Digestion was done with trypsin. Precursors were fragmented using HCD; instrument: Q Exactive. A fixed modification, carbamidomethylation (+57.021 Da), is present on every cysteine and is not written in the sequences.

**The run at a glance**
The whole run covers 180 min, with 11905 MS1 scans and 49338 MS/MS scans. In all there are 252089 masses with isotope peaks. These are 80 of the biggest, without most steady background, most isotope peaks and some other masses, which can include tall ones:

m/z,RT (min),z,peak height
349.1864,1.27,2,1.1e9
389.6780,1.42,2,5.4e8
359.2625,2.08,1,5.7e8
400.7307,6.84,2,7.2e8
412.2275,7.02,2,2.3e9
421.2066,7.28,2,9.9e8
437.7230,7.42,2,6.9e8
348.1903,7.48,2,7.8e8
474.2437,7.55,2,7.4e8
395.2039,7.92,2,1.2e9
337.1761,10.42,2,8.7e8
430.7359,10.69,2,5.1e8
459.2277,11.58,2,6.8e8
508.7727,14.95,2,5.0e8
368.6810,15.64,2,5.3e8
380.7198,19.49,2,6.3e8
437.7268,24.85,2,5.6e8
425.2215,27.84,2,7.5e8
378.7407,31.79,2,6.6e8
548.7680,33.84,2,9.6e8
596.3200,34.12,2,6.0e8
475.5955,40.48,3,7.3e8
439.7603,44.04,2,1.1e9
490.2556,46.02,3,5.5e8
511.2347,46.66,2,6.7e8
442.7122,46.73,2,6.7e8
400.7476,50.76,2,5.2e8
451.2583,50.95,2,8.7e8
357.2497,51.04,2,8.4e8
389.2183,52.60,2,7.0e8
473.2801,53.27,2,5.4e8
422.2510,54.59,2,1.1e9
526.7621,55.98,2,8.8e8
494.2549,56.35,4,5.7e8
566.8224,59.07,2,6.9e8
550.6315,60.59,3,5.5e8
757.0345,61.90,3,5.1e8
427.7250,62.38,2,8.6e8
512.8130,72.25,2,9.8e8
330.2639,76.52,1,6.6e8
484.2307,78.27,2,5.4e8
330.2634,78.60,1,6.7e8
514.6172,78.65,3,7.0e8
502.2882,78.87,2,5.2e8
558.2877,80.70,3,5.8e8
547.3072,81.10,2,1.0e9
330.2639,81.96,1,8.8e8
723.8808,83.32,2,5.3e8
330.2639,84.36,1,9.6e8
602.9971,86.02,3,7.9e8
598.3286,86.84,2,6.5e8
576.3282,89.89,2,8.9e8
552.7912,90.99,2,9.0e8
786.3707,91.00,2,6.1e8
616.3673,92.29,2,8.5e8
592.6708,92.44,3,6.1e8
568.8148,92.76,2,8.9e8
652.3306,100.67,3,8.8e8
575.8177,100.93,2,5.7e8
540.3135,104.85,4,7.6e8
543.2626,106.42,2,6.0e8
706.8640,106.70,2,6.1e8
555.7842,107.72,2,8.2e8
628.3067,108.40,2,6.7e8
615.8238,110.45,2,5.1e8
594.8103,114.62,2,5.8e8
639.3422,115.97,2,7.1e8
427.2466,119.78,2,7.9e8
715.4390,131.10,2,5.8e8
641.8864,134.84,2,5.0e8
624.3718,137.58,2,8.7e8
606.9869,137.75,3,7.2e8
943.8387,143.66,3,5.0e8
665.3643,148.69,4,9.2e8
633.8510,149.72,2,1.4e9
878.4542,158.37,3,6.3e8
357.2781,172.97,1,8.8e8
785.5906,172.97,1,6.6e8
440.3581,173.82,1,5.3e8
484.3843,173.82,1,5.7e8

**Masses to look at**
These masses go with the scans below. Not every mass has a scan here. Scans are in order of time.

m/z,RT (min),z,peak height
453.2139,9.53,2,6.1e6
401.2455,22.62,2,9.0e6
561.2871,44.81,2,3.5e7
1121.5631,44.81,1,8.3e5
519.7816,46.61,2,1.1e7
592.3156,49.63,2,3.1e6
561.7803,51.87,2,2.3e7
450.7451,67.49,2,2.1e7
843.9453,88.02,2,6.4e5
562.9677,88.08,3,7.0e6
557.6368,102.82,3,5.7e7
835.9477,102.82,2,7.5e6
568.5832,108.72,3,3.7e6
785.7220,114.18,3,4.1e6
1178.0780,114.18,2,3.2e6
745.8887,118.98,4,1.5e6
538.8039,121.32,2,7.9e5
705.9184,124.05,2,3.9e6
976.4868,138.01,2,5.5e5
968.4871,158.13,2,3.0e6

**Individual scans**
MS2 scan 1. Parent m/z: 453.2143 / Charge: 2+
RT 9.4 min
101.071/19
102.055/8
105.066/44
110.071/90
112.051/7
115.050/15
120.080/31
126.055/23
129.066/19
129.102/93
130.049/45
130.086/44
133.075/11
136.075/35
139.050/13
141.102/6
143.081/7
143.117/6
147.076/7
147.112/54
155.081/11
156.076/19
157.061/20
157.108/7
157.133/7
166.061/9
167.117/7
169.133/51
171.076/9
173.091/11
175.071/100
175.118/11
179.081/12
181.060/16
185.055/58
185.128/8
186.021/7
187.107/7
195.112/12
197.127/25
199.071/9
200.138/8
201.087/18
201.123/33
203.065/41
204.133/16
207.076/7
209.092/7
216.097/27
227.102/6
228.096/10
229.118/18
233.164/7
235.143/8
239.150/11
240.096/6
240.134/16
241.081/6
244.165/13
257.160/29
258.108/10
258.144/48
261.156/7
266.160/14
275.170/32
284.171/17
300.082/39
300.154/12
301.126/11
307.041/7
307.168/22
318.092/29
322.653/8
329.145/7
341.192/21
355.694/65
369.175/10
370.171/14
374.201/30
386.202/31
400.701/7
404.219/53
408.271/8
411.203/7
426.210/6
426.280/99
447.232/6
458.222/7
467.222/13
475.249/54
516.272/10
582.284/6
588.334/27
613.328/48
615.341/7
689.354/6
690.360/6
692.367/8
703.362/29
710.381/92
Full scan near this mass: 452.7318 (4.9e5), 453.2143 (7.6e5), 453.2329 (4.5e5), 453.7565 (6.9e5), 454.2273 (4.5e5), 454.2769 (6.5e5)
Top hit: DSDLAEQK (95%)
Matched peaks:
ion	m/z
imm Q	101.071
imm E	102.055
y1-H2O	129.102
y1-NH3	130.086
y1	147.112
a2	175.071
b2-H2O	185.055
b2	203.065
y2-H2O	257.160
y2-NH3	258.144
y2	275.170
b3-H2O	300.082
internal-DLA	300.154
b3	318.092
internal-AEQ	329.145
y3-H2O	386.202
y4-NH3	458.222
y4	475.249
y5	588.334
y6	703.362

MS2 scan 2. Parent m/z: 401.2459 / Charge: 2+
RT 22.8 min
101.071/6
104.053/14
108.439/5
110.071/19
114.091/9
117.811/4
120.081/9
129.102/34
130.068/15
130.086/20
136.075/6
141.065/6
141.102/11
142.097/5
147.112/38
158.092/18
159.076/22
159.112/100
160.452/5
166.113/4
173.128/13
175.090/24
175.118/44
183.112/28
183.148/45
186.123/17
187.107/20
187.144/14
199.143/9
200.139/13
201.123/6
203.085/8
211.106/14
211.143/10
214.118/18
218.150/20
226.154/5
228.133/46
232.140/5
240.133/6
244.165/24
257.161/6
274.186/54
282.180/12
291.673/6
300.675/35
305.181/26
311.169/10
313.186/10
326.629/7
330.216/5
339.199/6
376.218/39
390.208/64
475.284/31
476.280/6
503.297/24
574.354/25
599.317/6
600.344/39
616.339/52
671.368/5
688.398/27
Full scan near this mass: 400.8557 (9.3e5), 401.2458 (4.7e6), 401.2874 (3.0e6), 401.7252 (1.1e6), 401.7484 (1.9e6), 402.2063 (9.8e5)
Top hit: INVVASAK (99%)
Matched peaks:
ion	m/z
y1-H2O	129.102
y1-NH3	130.086
y1	147.112
a2	200.139
y2-NH3	201.123
b2-NH3	211.106
y2	218.150
b2	228.133
y3	305.181
internal-NVV	313.186
y4	376.218
y5	475.284
y6	574.354
y7-NH3	671.368
y7	688.398

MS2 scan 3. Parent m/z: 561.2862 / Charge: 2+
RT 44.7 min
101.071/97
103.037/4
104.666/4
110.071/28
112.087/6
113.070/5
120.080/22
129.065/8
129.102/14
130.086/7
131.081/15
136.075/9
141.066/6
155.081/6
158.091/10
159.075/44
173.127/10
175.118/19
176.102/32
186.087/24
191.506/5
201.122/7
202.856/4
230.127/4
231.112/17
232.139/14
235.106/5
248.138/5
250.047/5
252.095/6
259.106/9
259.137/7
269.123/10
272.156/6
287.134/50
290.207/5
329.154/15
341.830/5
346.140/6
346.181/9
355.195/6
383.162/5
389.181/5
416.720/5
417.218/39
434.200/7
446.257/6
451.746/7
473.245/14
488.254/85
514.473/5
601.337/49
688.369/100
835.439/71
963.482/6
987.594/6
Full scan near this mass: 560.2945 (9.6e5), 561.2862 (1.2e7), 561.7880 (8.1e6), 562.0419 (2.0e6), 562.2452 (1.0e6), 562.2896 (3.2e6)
Top hit: TGQFSLAANGR (99%)
Matched peaks:
ion	m/z
imm Q	101.071
imm R-NH3	112.087
imm F	120.080
a2	131.081
b2-H2O	141.066
y1-NH3	158.091
b2	159.075
internal-SL-CO	173.127
y1	175.118
internal-GQ	186.087
internal-SL	201.122
y2	232.139
internal-FS	235.106
a3	259.137
b3-H2O	269.123
internal-SLA	272.156
b3	287.134
y3-NH3	329.154
y3	346.181
y4	417.218
b4	434.200
y9-H2O 2+	473.245
y5	488.254
y6	601.337
y7	688.369
y8	835.439

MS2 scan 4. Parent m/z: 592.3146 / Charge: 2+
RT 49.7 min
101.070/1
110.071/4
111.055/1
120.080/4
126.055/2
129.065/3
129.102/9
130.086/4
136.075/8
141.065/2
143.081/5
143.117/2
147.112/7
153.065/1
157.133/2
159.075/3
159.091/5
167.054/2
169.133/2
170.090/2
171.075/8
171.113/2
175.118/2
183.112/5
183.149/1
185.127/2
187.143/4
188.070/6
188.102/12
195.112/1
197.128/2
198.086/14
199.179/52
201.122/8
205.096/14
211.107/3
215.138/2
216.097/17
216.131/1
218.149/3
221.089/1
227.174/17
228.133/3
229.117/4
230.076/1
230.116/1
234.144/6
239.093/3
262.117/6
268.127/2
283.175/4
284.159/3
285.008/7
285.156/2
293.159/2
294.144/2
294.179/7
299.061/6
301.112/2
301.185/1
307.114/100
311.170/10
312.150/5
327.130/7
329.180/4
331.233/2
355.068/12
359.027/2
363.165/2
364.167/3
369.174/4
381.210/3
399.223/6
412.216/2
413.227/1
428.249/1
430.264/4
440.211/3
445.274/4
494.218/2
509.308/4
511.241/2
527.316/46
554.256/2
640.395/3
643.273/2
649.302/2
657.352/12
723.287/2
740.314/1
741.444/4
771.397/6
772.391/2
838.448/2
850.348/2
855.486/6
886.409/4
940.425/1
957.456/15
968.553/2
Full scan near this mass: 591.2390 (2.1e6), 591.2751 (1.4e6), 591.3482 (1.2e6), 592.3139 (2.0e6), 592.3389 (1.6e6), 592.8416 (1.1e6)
Top hit: LIADNPDNLAK (98%)
Matched peaks:
ion	m/z
y1-H2O	129.102
y1-NH3	130.086
y1	147.112
a2	199.179
y2-NH3	201.122
y2	218.149
b2	227.174
internal-ADN	301.112
internal-DNP	327.130
y6 2+	329.180
y3	331.233
y4-NH3	428.249
internal-PDNL	440.211
y4	445.274
y6	657.352
y7	771.397
y9-NH3	940.425
y9	957.456

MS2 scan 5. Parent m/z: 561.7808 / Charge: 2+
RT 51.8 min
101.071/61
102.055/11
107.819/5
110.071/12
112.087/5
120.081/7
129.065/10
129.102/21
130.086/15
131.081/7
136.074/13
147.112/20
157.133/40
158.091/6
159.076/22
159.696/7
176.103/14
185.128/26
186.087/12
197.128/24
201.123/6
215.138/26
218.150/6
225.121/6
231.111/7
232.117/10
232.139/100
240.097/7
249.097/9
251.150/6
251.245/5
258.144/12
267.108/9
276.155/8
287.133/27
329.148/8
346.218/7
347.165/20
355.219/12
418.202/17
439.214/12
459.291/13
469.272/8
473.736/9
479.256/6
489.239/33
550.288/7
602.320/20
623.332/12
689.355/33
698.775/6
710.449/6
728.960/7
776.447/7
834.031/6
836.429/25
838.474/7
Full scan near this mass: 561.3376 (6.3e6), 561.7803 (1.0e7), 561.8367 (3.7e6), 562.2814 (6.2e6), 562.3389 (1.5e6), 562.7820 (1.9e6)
Against scan 3, this peptide measures about 0.99 Da heavier. Recurring here: scan 3's b2, b3 and y2. Moved by the same mass: that scan's y3 to 347.165, y4 to 418.202, y5 to 489.239, y6 to 602.320, y7 to 689.355.
Top hit: TGQFSLAAN[+0.9840]GR (99%)
Matched peaks:
ion	m/z
imm Q	101.071
imm R-NH3	112.087
imm F	120.081
a2	131.081
y1-NH3	158.091
b2	159.076
y2	232.139
b3	287.133
y3	347.165
y4	418.202
y9-H2O 2+	473.736
y5	489.239
y6	602.320
y7	689.355
y8	836.429

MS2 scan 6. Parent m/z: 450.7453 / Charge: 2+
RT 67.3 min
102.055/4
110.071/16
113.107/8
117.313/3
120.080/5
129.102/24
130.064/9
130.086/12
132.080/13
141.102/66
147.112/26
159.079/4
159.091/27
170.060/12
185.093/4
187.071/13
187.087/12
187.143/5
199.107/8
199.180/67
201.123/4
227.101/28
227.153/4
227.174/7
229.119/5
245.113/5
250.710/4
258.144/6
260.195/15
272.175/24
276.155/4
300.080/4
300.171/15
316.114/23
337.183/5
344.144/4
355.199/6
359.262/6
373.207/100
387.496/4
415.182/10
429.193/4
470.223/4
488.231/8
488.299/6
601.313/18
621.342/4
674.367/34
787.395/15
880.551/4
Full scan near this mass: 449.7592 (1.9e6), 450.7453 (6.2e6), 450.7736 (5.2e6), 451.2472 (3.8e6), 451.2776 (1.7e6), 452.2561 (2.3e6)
Top hit: IWLDPEK (99%)
Matched peaks:
ion	m/z
imm E	102.055
y1-H2O	129.102
y1-NH3	130.086
y1	147.112
imm W	159.091
y2-H2O	258.144
a2	272.175
y2	276.155
b2	300.171
y3-H2O	355.199
y3	373.207
y4-H2O	470.223
y4	488.231
y5	601.313
y6	787.395

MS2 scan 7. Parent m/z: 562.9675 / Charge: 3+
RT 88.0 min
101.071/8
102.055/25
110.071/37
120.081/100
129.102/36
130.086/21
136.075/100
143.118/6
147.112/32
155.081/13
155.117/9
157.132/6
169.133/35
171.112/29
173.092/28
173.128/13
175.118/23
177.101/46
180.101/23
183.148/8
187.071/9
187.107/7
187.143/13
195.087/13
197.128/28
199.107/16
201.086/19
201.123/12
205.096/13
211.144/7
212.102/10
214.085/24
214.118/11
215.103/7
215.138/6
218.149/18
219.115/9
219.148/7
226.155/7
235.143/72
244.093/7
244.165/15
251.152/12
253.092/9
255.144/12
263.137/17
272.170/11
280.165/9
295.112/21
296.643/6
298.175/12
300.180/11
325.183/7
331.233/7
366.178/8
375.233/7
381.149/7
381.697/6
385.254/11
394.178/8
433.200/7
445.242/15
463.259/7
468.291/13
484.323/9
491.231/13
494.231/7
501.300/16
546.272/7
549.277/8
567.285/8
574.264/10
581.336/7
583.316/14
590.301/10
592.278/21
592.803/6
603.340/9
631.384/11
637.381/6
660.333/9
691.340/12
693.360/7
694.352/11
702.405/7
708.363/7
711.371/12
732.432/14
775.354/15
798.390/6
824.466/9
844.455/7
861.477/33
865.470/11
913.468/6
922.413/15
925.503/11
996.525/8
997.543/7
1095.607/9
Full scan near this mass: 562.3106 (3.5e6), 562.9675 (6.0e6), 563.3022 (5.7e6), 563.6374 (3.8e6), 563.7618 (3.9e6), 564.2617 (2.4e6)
Top hit: TPVFM[+15.9949]VATLQDHIAK (99%)
Matched peaks:
ion	m/z
imm Q	101.071
imm H	110.071
imm F	120.081
y1-H2O	129.102
y1-NH3	130.086
y1	147.112
a2	171.112
b2	199.107
y2-NH3	201.123
y2	218.149
b3-H2O	280.165
b3	298.175
y3	331.233
internal-DHI	366.178
internal-QDH	381.149
internal-VFM[+15.9949]	394.178
b4	445.242
y8 2+	463.259
y4	468.291
internal-PVFM[+15.9949]	491.231
internal-LQDH	494.231
b5-H2O	574.264
y5	583.316
internal-PVFM[+15.9949]V	590.301
b5	592.278
b6	691.340
y6-H2O	693.360
y6-NH3	694.352
y6	711.371
y7	824.466
y8	925.503
y10	1095.607

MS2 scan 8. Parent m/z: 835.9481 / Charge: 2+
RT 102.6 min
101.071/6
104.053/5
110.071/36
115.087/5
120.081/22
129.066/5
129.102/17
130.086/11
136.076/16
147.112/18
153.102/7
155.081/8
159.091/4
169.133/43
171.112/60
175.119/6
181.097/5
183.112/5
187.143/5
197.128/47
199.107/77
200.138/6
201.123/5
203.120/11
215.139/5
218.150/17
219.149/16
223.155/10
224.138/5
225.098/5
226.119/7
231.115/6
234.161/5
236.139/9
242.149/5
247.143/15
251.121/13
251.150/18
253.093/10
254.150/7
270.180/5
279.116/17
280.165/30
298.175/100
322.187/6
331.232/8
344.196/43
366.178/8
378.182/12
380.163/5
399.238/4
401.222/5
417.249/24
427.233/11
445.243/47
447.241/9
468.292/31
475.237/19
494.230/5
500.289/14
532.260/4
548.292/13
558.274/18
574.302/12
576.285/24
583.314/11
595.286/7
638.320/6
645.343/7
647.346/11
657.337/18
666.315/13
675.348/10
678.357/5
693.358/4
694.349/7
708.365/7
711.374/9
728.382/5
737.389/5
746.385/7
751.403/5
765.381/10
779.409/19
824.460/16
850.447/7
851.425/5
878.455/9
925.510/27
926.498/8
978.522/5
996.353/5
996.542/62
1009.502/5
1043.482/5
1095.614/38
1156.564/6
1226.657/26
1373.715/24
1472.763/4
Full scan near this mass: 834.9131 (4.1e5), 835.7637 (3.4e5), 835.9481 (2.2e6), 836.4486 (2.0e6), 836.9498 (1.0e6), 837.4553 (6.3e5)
Against scan 7, this peptide measures about 16.00 Da lighter. Shared peaks include that scan's y2, y3, y4, y5, y6, y7, y8 and y10. Shifted by that mass: scan 7's b5 to 576.285, b6 to 675.348.
Top hit: TPVFMVATLQDHIAK (99%)
Matched peaks:
ion	m/z
imm Q	101.071
imm M	104.053
imm H	110.071
imm F	120.081
y1-H2O	129.102
y1-NH3	130.086
y1	147.112
internal-PV-CO	169.133
a2	171.112
b2-H2O	181.097
internal-TL-CO	187.143
internal-PV	197.128
b2	199.107
y2-H2O	200.138
y2-NH3	201.123
internal-MV-CO	203.120
internal-TL	215.139
y2	218.150
internal-VF-CO	219.149
internal-HI-CO	223.155
internal-DH-CO	225.098
internal-MV	231.115
internal-LQ	242.149
internal-VF	247.143
internal-FM-CO	251.121
internal-HI	251.150
internal-DH	253.093
a3	270.180
internal-FM	279.116
b3-H2O	280.165
b3	298.175
internal-HIA	322.187
y3	331.232
internal-PVF	344.196
internal-DHI	366.178
internal-VFM	378.182
a4	417.249
b4-H2O	427.233
b4	445.243
y4	468.292
internal-PVFM	475.237
a5	548.292
b5-H2O	558.274
internal-PVFMV	574.302
b5	576.285
y5	583.314
internal-PVFMVA	645.343
b6-H2O	657.337
b6	675.348
y12-H2O 2+	678.357
y6-H2O	693.358
y6-NH3	694.349
y6	711.374
b7-H2O	728.382
b7	746.385
y7	824.460
y8	925.510
y9-H2O	978.522
y9	996.542
y10	1095.614
y11	1226.657
y12	1373.715

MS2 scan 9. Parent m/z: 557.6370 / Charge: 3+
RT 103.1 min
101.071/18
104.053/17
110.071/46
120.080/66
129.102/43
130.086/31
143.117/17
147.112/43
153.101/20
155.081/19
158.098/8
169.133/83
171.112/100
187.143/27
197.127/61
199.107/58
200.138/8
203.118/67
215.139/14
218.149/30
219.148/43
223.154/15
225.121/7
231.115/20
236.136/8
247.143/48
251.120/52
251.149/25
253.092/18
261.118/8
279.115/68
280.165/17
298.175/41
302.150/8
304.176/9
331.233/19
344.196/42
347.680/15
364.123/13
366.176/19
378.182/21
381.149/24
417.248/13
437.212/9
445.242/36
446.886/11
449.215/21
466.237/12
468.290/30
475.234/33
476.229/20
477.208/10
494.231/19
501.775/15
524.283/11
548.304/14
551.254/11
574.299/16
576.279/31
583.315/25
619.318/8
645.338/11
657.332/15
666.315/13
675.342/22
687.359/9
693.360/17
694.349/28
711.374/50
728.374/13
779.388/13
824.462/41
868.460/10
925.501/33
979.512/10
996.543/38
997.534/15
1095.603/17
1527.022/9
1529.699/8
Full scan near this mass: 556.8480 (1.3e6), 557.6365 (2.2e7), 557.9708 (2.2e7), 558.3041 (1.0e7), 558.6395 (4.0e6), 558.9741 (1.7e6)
The same neutral mass as scan 8, in a different charge state and at about the same time. The peaks in common include scan 8's y3, y4, y5, y6, y7, y8, y9 and y10.
Top hit: TPVFMVATLQDHIAK (99%)
Matched peaks:
ion	m/z
imm Q	101.071
imm M	104.053
imm H	110.071
imm F	120.080
y1-H2O	129.102
y1-NH3	130.086
y1	147.112
internal-PV-CO	169.133
a2	171.112
internal-TL-CO	187.143
internal-PV	197.127
b2	199.107
y2-H2O	200.138
internal-MV-CO	203.118
internal-TL	215.139
y2	218.149
internal-VF-CO	219.148
internal-HI-CO	223.154
internal-MV	231.115
internal-VF	247.143
internal-FM-CO	251.120
internal-HI	251.149
internal-DH	253.092
internal-FM	279.115
b3-H2O	280.165
b3	298.175
internal-MVA	302.150
y3	331.233
internal-PVF	344.196
y6-NH3 2+	347.680
internal-DHI	366.176
internal-VFM	378.182
internal-QDH	381.149
a4	417.248
internal-DHIA	437.212
b4	445.242
y4	468.290
internal-PVFM	475.234
internal-LQDH	494.231
y10 2+	548.304
internal-PVFMV	574.299
b5	576.279
y5	583.315
internal-PVFMVA	645.338
b6-H2O	657.332
b6	675.342
y12 2+	687.359
y6-H2O	693.360
y6-NH3	694.349
y6	711.374
b7-H2O	728.374
y7	824.462
y8	925.501
y9-NH3	979.512
y9	996.543
y10	1095.603

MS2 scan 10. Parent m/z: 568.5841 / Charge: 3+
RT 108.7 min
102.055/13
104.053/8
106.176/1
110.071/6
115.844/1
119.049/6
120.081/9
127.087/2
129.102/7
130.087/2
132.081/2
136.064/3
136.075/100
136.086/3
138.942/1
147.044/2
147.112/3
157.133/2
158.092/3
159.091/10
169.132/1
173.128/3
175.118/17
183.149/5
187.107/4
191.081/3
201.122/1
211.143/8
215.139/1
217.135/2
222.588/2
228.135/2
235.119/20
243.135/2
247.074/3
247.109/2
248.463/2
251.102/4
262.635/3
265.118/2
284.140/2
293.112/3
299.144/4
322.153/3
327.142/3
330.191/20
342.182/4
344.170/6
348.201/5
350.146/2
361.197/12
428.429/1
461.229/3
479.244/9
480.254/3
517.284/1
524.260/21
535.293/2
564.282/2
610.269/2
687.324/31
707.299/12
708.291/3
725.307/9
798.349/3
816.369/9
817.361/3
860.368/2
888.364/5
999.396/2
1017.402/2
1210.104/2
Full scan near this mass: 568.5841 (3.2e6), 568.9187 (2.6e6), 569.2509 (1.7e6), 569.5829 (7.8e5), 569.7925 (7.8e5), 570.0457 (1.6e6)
Top hit: HPLMMDYEYYWR (99%)
Matched peaks:
ion	m/z
imm E	102.055
imm M	104.053
imm H	110.071
imm Y	136.075
y1-NH3	158.092
imm W	159.091
y1	175.118
internal-PL-CO	183.149
internal-PL	211.143
b2	235.119
internal-MD	247.074
y3 2+	262.635
internal-YE-CO	265.118
internal-YE	293.112
b3-H2O	330.191
internal-PLM	342.182
y4 2+	344.170
b3	348.201
y2	361.197
b4-H2O	461.229
b4	479.244
y3	524.260
y4	687.324
b6-H2O	707.299
b6	725.307
y5-H2O	798.349
y5	816.369
b7	888.364
b8-H2O	999.396
b8	1017.402

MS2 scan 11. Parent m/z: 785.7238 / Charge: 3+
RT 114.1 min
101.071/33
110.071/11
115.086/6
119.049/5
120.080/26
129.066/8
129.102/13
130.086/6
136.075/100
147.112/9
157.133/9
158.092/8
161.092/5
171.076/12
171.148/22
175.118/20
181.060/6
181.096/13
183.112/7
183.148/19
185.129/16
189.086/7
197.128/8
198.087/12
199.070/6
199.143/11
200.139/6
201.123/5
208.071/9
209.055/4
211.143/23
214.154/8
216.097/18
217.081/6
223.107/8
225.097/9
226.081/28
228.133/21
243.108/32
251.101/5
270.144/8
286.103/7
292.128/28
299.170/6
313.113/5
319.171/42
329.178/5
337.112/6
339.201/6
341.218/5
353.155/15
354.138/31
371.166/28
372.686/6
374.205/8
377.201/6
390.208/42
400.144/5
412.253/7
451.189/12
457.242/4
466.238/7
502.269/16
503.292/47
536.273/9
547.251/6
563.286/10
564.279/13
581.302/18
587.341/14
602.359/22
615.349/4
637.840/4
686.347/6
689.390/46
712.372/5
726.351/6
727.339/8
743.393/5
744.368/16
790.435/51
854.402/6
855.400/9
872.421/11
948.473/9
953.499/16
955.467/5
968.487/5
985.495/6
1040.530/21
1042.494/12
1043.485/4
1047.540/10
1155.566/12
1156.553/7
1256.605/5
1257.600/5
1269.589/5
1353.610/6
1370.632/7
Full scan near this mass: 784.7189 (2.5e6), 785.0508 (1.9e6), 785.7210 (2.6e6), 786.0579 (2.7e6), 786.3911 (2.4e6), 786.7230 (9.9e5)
Top hit: QNQPLYQINTDSYTSVLAGSR (99%)
Matched peaks:
ion	m/z
a1	101.071
internal-AG	129.066
imm Y	136.075
internal-LA-CO	157.133
y1-NH3	158.092
internal-TS-CO	161.092
internal-TS-H2O	171.076
y1	175.118
internal-PL-CO	183.148
internal-LA	185.129
internal-TS	189.086
internal-NT-H2O	198.087
internal-TD-H2O	199.070
internal-IN-CO	200.139
internal-PL	211.143
internal-NT	216.097
internal-TD	217.081
internal-SY-CO	223.107
b2-H2O	225.097
b2-NH3	226.081
internal-IN	228.133
b2	243.108
internal-SY	251.101
internal-YQ	292.128
y3	319.171
internal-INT	329.178
internal-QPL	339.201
internal-VLAG	341.218
b3-H2O	353.155
b3-NH3	354.138
b3	371.166
internal-PLY	374.205
y4	390.208
b4-NH3	451.189
y5	503.292
b5-H2O	563.286
b5-NH3	564.279
b5	581.302
y6	602.359
internal-PLYQI	615.349
y7	689.390
b6-H2O	726.351
b6-NH3	727.339
b6	744.368
y8	790.435
b7-H2O	854.402
b7-NH3	855.400
b7	872.421
y9	953.499
b8-NH3	968.487
b8	985.495
y10	1040.530
y11	1155.566
y12	1256.605
y12 iso1	1257.600
y13-NH3	1353.610

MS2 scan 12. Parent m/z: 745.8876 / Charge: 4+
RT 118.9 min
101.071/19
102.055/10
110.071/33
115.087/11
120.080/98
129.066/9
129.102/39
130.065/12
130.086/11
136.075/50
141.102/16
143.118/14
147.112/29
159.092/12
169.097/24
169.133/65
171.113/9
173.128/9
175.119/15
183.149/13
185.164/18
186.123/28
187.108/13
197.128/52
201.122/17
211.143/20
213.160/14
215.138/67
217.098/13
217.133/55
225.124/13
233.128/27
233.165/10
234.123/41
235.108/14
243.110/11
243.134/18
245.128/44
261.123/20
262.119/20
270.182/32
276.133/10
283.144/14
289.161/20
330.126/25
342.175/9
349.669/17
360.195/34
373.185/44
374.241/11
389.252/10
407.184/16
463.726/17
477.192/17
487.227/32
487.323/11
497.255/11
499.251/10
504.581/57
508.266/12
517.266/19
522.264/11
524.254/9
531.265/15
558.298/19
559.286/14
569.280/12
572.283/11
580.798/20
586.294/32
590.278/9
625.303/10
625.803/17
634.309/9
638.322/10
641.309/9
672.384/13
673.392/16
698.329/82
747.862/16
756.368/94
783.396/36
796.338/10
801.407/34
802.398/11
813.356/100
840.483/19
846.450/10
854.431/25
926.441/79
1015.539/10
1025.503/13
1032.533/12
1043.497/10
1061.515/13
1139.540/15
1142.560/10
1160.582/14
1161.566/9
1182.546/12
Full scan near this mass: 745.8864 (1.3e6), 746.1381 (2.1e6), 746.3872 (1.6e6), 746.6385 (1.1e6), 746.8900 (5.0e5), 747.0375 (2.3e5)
Top hit: ISVISGVGVRNYYAKLGFELDGPYM[+15.9949]SK picked at isotope +1 (75%); or ISVISGVGVRNYYAKLGFELDGP[+15.9949]YMSK picked at isotope +1 (5%)
The peaks do not settle the modification site.
Matched peaks, taking the likeliest candidate:
ion	m/z
imm E	102.055
imm F	120.080
y1-NH3	130.086
imm Y	136.075
y1	147.112
a2	173.128
b2	201.122
y6 2+	349.669
y7 2+	407.184
y8 2+	463.726
y5	641.309
y6	698.329
y7-NH3	796.338
y7	813.356
y8	926.441

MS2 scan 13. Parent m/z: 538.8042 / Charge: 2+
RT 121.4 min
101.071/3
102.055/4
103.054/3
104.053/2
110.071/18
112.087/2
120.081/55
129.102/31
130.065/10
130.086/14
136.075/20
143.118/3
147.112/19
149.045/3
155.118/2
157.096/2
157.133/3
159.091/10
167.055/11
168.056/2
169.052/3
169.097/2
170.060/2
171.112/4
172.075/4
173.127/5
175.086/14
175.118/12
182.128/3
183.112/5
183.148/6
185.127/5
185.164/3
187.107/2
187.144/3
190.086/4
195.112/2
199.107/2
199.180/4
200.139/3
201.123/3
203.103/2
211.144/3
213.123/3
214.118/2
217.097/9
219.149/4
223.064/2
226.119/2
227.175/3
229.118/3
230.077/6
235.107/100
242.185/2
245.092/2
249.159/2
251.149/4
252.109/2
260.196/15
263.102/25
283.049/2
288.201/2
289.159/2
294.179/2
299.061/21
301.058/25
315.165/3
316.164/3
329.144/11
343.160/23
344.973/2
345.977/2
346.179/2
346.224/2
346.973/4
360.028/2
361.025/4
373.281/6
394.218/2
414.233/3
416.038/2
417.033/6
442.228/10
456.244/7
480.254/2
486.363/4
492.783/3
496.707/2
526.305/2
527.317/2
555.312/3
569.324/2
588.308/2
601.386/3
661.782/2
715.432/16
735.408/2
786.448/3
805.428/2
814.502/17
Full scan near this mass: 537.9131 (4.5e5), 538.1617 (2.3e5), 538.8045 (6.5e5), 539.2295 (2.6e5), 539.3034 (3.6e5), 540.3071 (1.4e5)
Top hit: none found

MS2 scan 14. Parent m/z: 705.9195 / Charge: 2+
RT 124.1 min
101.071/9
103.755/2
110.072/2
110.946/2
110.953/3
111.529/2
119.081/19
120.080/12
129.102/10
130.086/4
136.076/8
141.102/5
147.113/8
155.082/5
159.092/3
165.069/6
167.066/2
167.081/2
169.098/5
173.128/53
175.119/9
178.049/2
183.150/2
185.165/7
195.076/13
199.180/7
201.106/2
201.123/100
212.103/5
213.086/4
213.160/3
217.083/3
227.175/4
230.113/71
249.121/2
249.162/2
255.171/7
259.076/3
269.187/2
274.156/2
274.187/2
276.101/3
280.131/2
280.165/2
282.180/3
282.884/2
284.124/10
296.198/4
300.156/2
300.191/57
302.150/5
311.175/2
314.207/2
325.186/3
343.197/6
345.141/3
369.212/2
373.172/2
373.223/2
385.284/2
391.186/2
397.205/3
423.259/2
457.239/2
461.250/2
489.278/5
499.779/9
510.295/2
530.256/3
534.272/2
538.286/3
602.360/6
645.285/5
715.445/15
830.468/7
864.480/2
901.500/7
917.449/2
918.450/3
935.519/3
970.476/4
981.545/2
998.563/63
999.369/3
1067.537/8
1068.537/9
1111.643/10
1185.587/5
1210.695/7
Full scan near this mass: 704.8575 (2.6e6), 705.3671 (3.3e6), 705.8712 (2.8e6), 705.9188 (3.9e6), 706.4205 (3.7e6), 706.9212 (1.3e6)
Top hit: TVVLPADILNTVR (99%)
Matched peaks:
ion	m/z
internal-PA-CO	141.102
internal-PA	169.098
a2	173.128
y1	175.119
internal-VL-CO	185.165
internal-IL-CO	199.180
b2	201.123
internal-VL	213.160
internal-IL	227.175
y2	274.187
b3-H2O	282.180
internal-PAD	284.124
internal-ADI	300.156
b3	300.191
internal-LPAD	397.205
y4	489.278
y9 2+	499.779
y5	602.360
y6	715.445
y7	830.468
y8	901.500
y9-NH3	981.545
y9	998.563
y10	1111.643
y11	1210.695

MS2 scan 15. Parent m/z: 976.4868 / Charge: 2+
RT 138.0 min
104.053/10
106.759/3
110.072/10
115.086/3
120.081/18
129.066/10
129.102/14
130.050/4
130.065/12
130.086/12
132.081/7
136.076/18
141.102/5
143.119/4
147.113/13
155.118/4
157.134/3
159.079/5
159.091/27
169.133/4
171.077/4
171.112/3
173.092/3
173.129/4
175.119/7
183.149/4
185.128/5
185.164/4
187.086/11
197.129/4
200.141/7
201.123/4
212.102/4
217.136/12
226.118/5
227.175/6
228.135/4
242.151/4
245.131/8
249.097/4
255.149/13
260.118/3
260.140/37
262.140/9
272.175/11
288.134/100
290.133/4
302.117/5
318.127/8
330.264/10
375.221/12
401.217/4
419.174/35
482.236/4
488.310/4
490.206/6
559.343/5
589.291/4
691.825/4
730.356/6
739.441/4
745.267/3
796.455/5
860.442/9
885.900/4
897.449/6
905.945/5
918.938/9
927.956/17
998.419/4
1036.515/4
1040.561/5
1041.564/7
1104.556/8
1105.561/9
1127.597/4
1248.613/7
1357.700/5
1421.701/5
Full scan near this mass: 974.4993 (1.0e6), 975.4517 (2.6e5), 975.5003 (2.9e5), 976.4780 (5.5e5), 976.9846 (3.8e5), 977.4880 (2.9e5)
Top hit: TWMIATGSPFGPM[+15.9949]AILDK (99%)
Matched peaks:
ion	m/z
imm M	104.053
imm F	120.081
y1-H2O	129.102
y1-NH3	130.086
y1	147.113
internal-IA-CO	157.134
imm W	159.091
internal-AT	173.092
internal-IA	185.128
internal-MI-CO	217.136
internal-IL	227.175
internal-MI	245.131
a2	260.140
y2	262.140
b2	288.134
internal-WM-CO	290.133
internal-GPM[+15.9949]	302.117
internal-WM	318.127
y3	375.221
b3	419.174
y4	488.310
y5	559.343
y8-CH4SO	796.455
y8	860.442
y10	1104.556
y10 iso1	1105.561
y12	1248.613

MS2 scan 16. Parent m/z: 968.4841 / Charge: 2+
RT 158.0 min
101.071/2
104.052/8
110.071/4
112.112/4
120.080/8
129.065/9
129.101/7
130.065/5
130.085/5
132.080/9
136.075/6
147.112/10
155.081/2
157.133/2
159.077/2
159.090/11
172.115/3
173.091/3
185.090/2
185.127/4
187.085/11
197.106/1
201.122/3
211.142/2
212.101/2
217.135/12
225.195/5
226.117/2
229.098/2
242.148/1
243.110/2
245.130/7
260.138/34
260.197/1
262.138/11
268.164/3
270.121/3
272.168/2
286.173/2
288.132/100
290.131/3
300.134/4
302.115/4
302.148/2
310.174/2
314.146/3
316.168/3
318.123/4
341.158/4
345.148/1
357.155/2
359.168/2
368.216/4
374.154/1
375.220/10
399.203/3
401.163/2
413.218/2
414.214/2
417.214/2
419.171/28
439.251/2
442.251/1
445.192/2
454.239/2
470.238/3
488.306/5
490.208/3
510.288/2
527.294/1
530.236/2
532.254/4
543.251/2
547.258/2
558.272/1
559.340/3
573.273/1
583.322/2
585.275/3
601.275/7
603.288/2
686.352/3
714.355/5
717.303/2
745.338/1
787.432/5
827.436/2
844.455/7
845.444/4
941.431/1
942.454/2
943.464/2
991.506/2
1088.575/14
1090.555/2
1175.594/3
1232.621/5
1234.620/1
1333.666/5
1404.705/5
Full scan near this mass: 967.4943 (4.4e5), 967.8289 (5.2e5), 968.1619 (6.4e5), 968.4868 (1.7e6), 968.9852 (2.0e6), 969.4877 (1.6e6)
Compared with scan 15, this peptide measures about 16.01 Da lighter. Shared peaks include scan 15's b2, b3, y1, y2, y3, y4 and y5. Moved by the same mass: that scan's y8 to 844.455, y10 to 1088.575, y12 to 1232.621.
Top hit: TWMIATGSPFGPMAILDK (99%)
Matched peaks:
ion	m/z
imm M	104.052
imm F	120.080
y1-H2O	129.101
y1-NH3	130.085
y1	147.112
internal-GP	155.081
internal-IA-CO	157.133
imm W	159.090
internal-AT	173.091
internal-SP	185.090
internal-IA	185.127
internal-MI-CO	217.135
internal-PM	229.098
internal-MI	245.130
a2	260.138
y2	262.138
internal-IAT-H2O	268.164
b2-H2O	270.121
internal-IAT	286.173
b2	288.132
internal-WM-CO	290.131
internal-PMA	300.134
internal-PFG	302.148
internal-MIA	316.168
internal-WM	318.123
internal-GPMA	357.155
y3	375.220
b3-H2O	401.163
internal-PMAI	413.218
internal-MIAT	417.214
b3	419.171
y4	488.306
internal-PFGPM	530.236
b4	532.254
y5	559.340
b5-H2O	585.275
internal-PFGPMA	601.275
b5	603.288
y7	787.432
y8-NH3	827.436
y8	844.455
y10	1088.575
y11	1175.594
y12	1232.621
y13	1333.666
y14	1404.705

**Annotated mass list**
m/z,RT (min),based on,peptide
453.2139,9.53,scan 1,DSDLAEQK
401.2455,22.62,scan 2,INVVASAK
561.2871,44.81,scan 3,TGQFSLAANGR
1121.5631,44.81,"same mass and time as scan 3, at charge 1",TGQFSLAANGR
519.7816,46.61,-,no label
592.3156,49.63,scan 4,LIADNPDNLAK
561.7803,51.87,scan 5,TGQFSLAAN[+0.9840]GR
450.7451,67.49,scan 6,IWLDPEK
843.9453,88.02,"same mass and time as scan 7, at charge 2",TPVFM[+15.9949]VATLQDHIAK
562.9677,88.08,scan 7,TPVFM[+15.9949]VATLQDHIAK
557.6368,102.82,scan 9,TPVFMVATLQDHIAK
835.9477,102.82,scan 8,TPVFMVATLQDHIAK
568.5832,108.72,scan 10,HPLMMDYEYYWR
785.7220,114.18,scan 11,QNQPLYQINTDSYTSVLAGSR
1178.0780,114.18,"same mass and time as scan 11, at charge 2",QNQPLYQINTDSYTSVLAGSR
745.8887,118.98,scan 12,ISVISGVGVRNYYAKLGFELDGPYM[+15.9949]SK picked at isotope +1 (uncertain)
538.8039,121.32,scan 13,no label
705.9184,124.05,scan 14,TVVLPADILNTVR
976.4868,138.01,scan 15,TWMIATGSPFGPM[+15.9949]AILDK
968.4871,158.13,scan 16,TWMIATGSPFGPMAILDK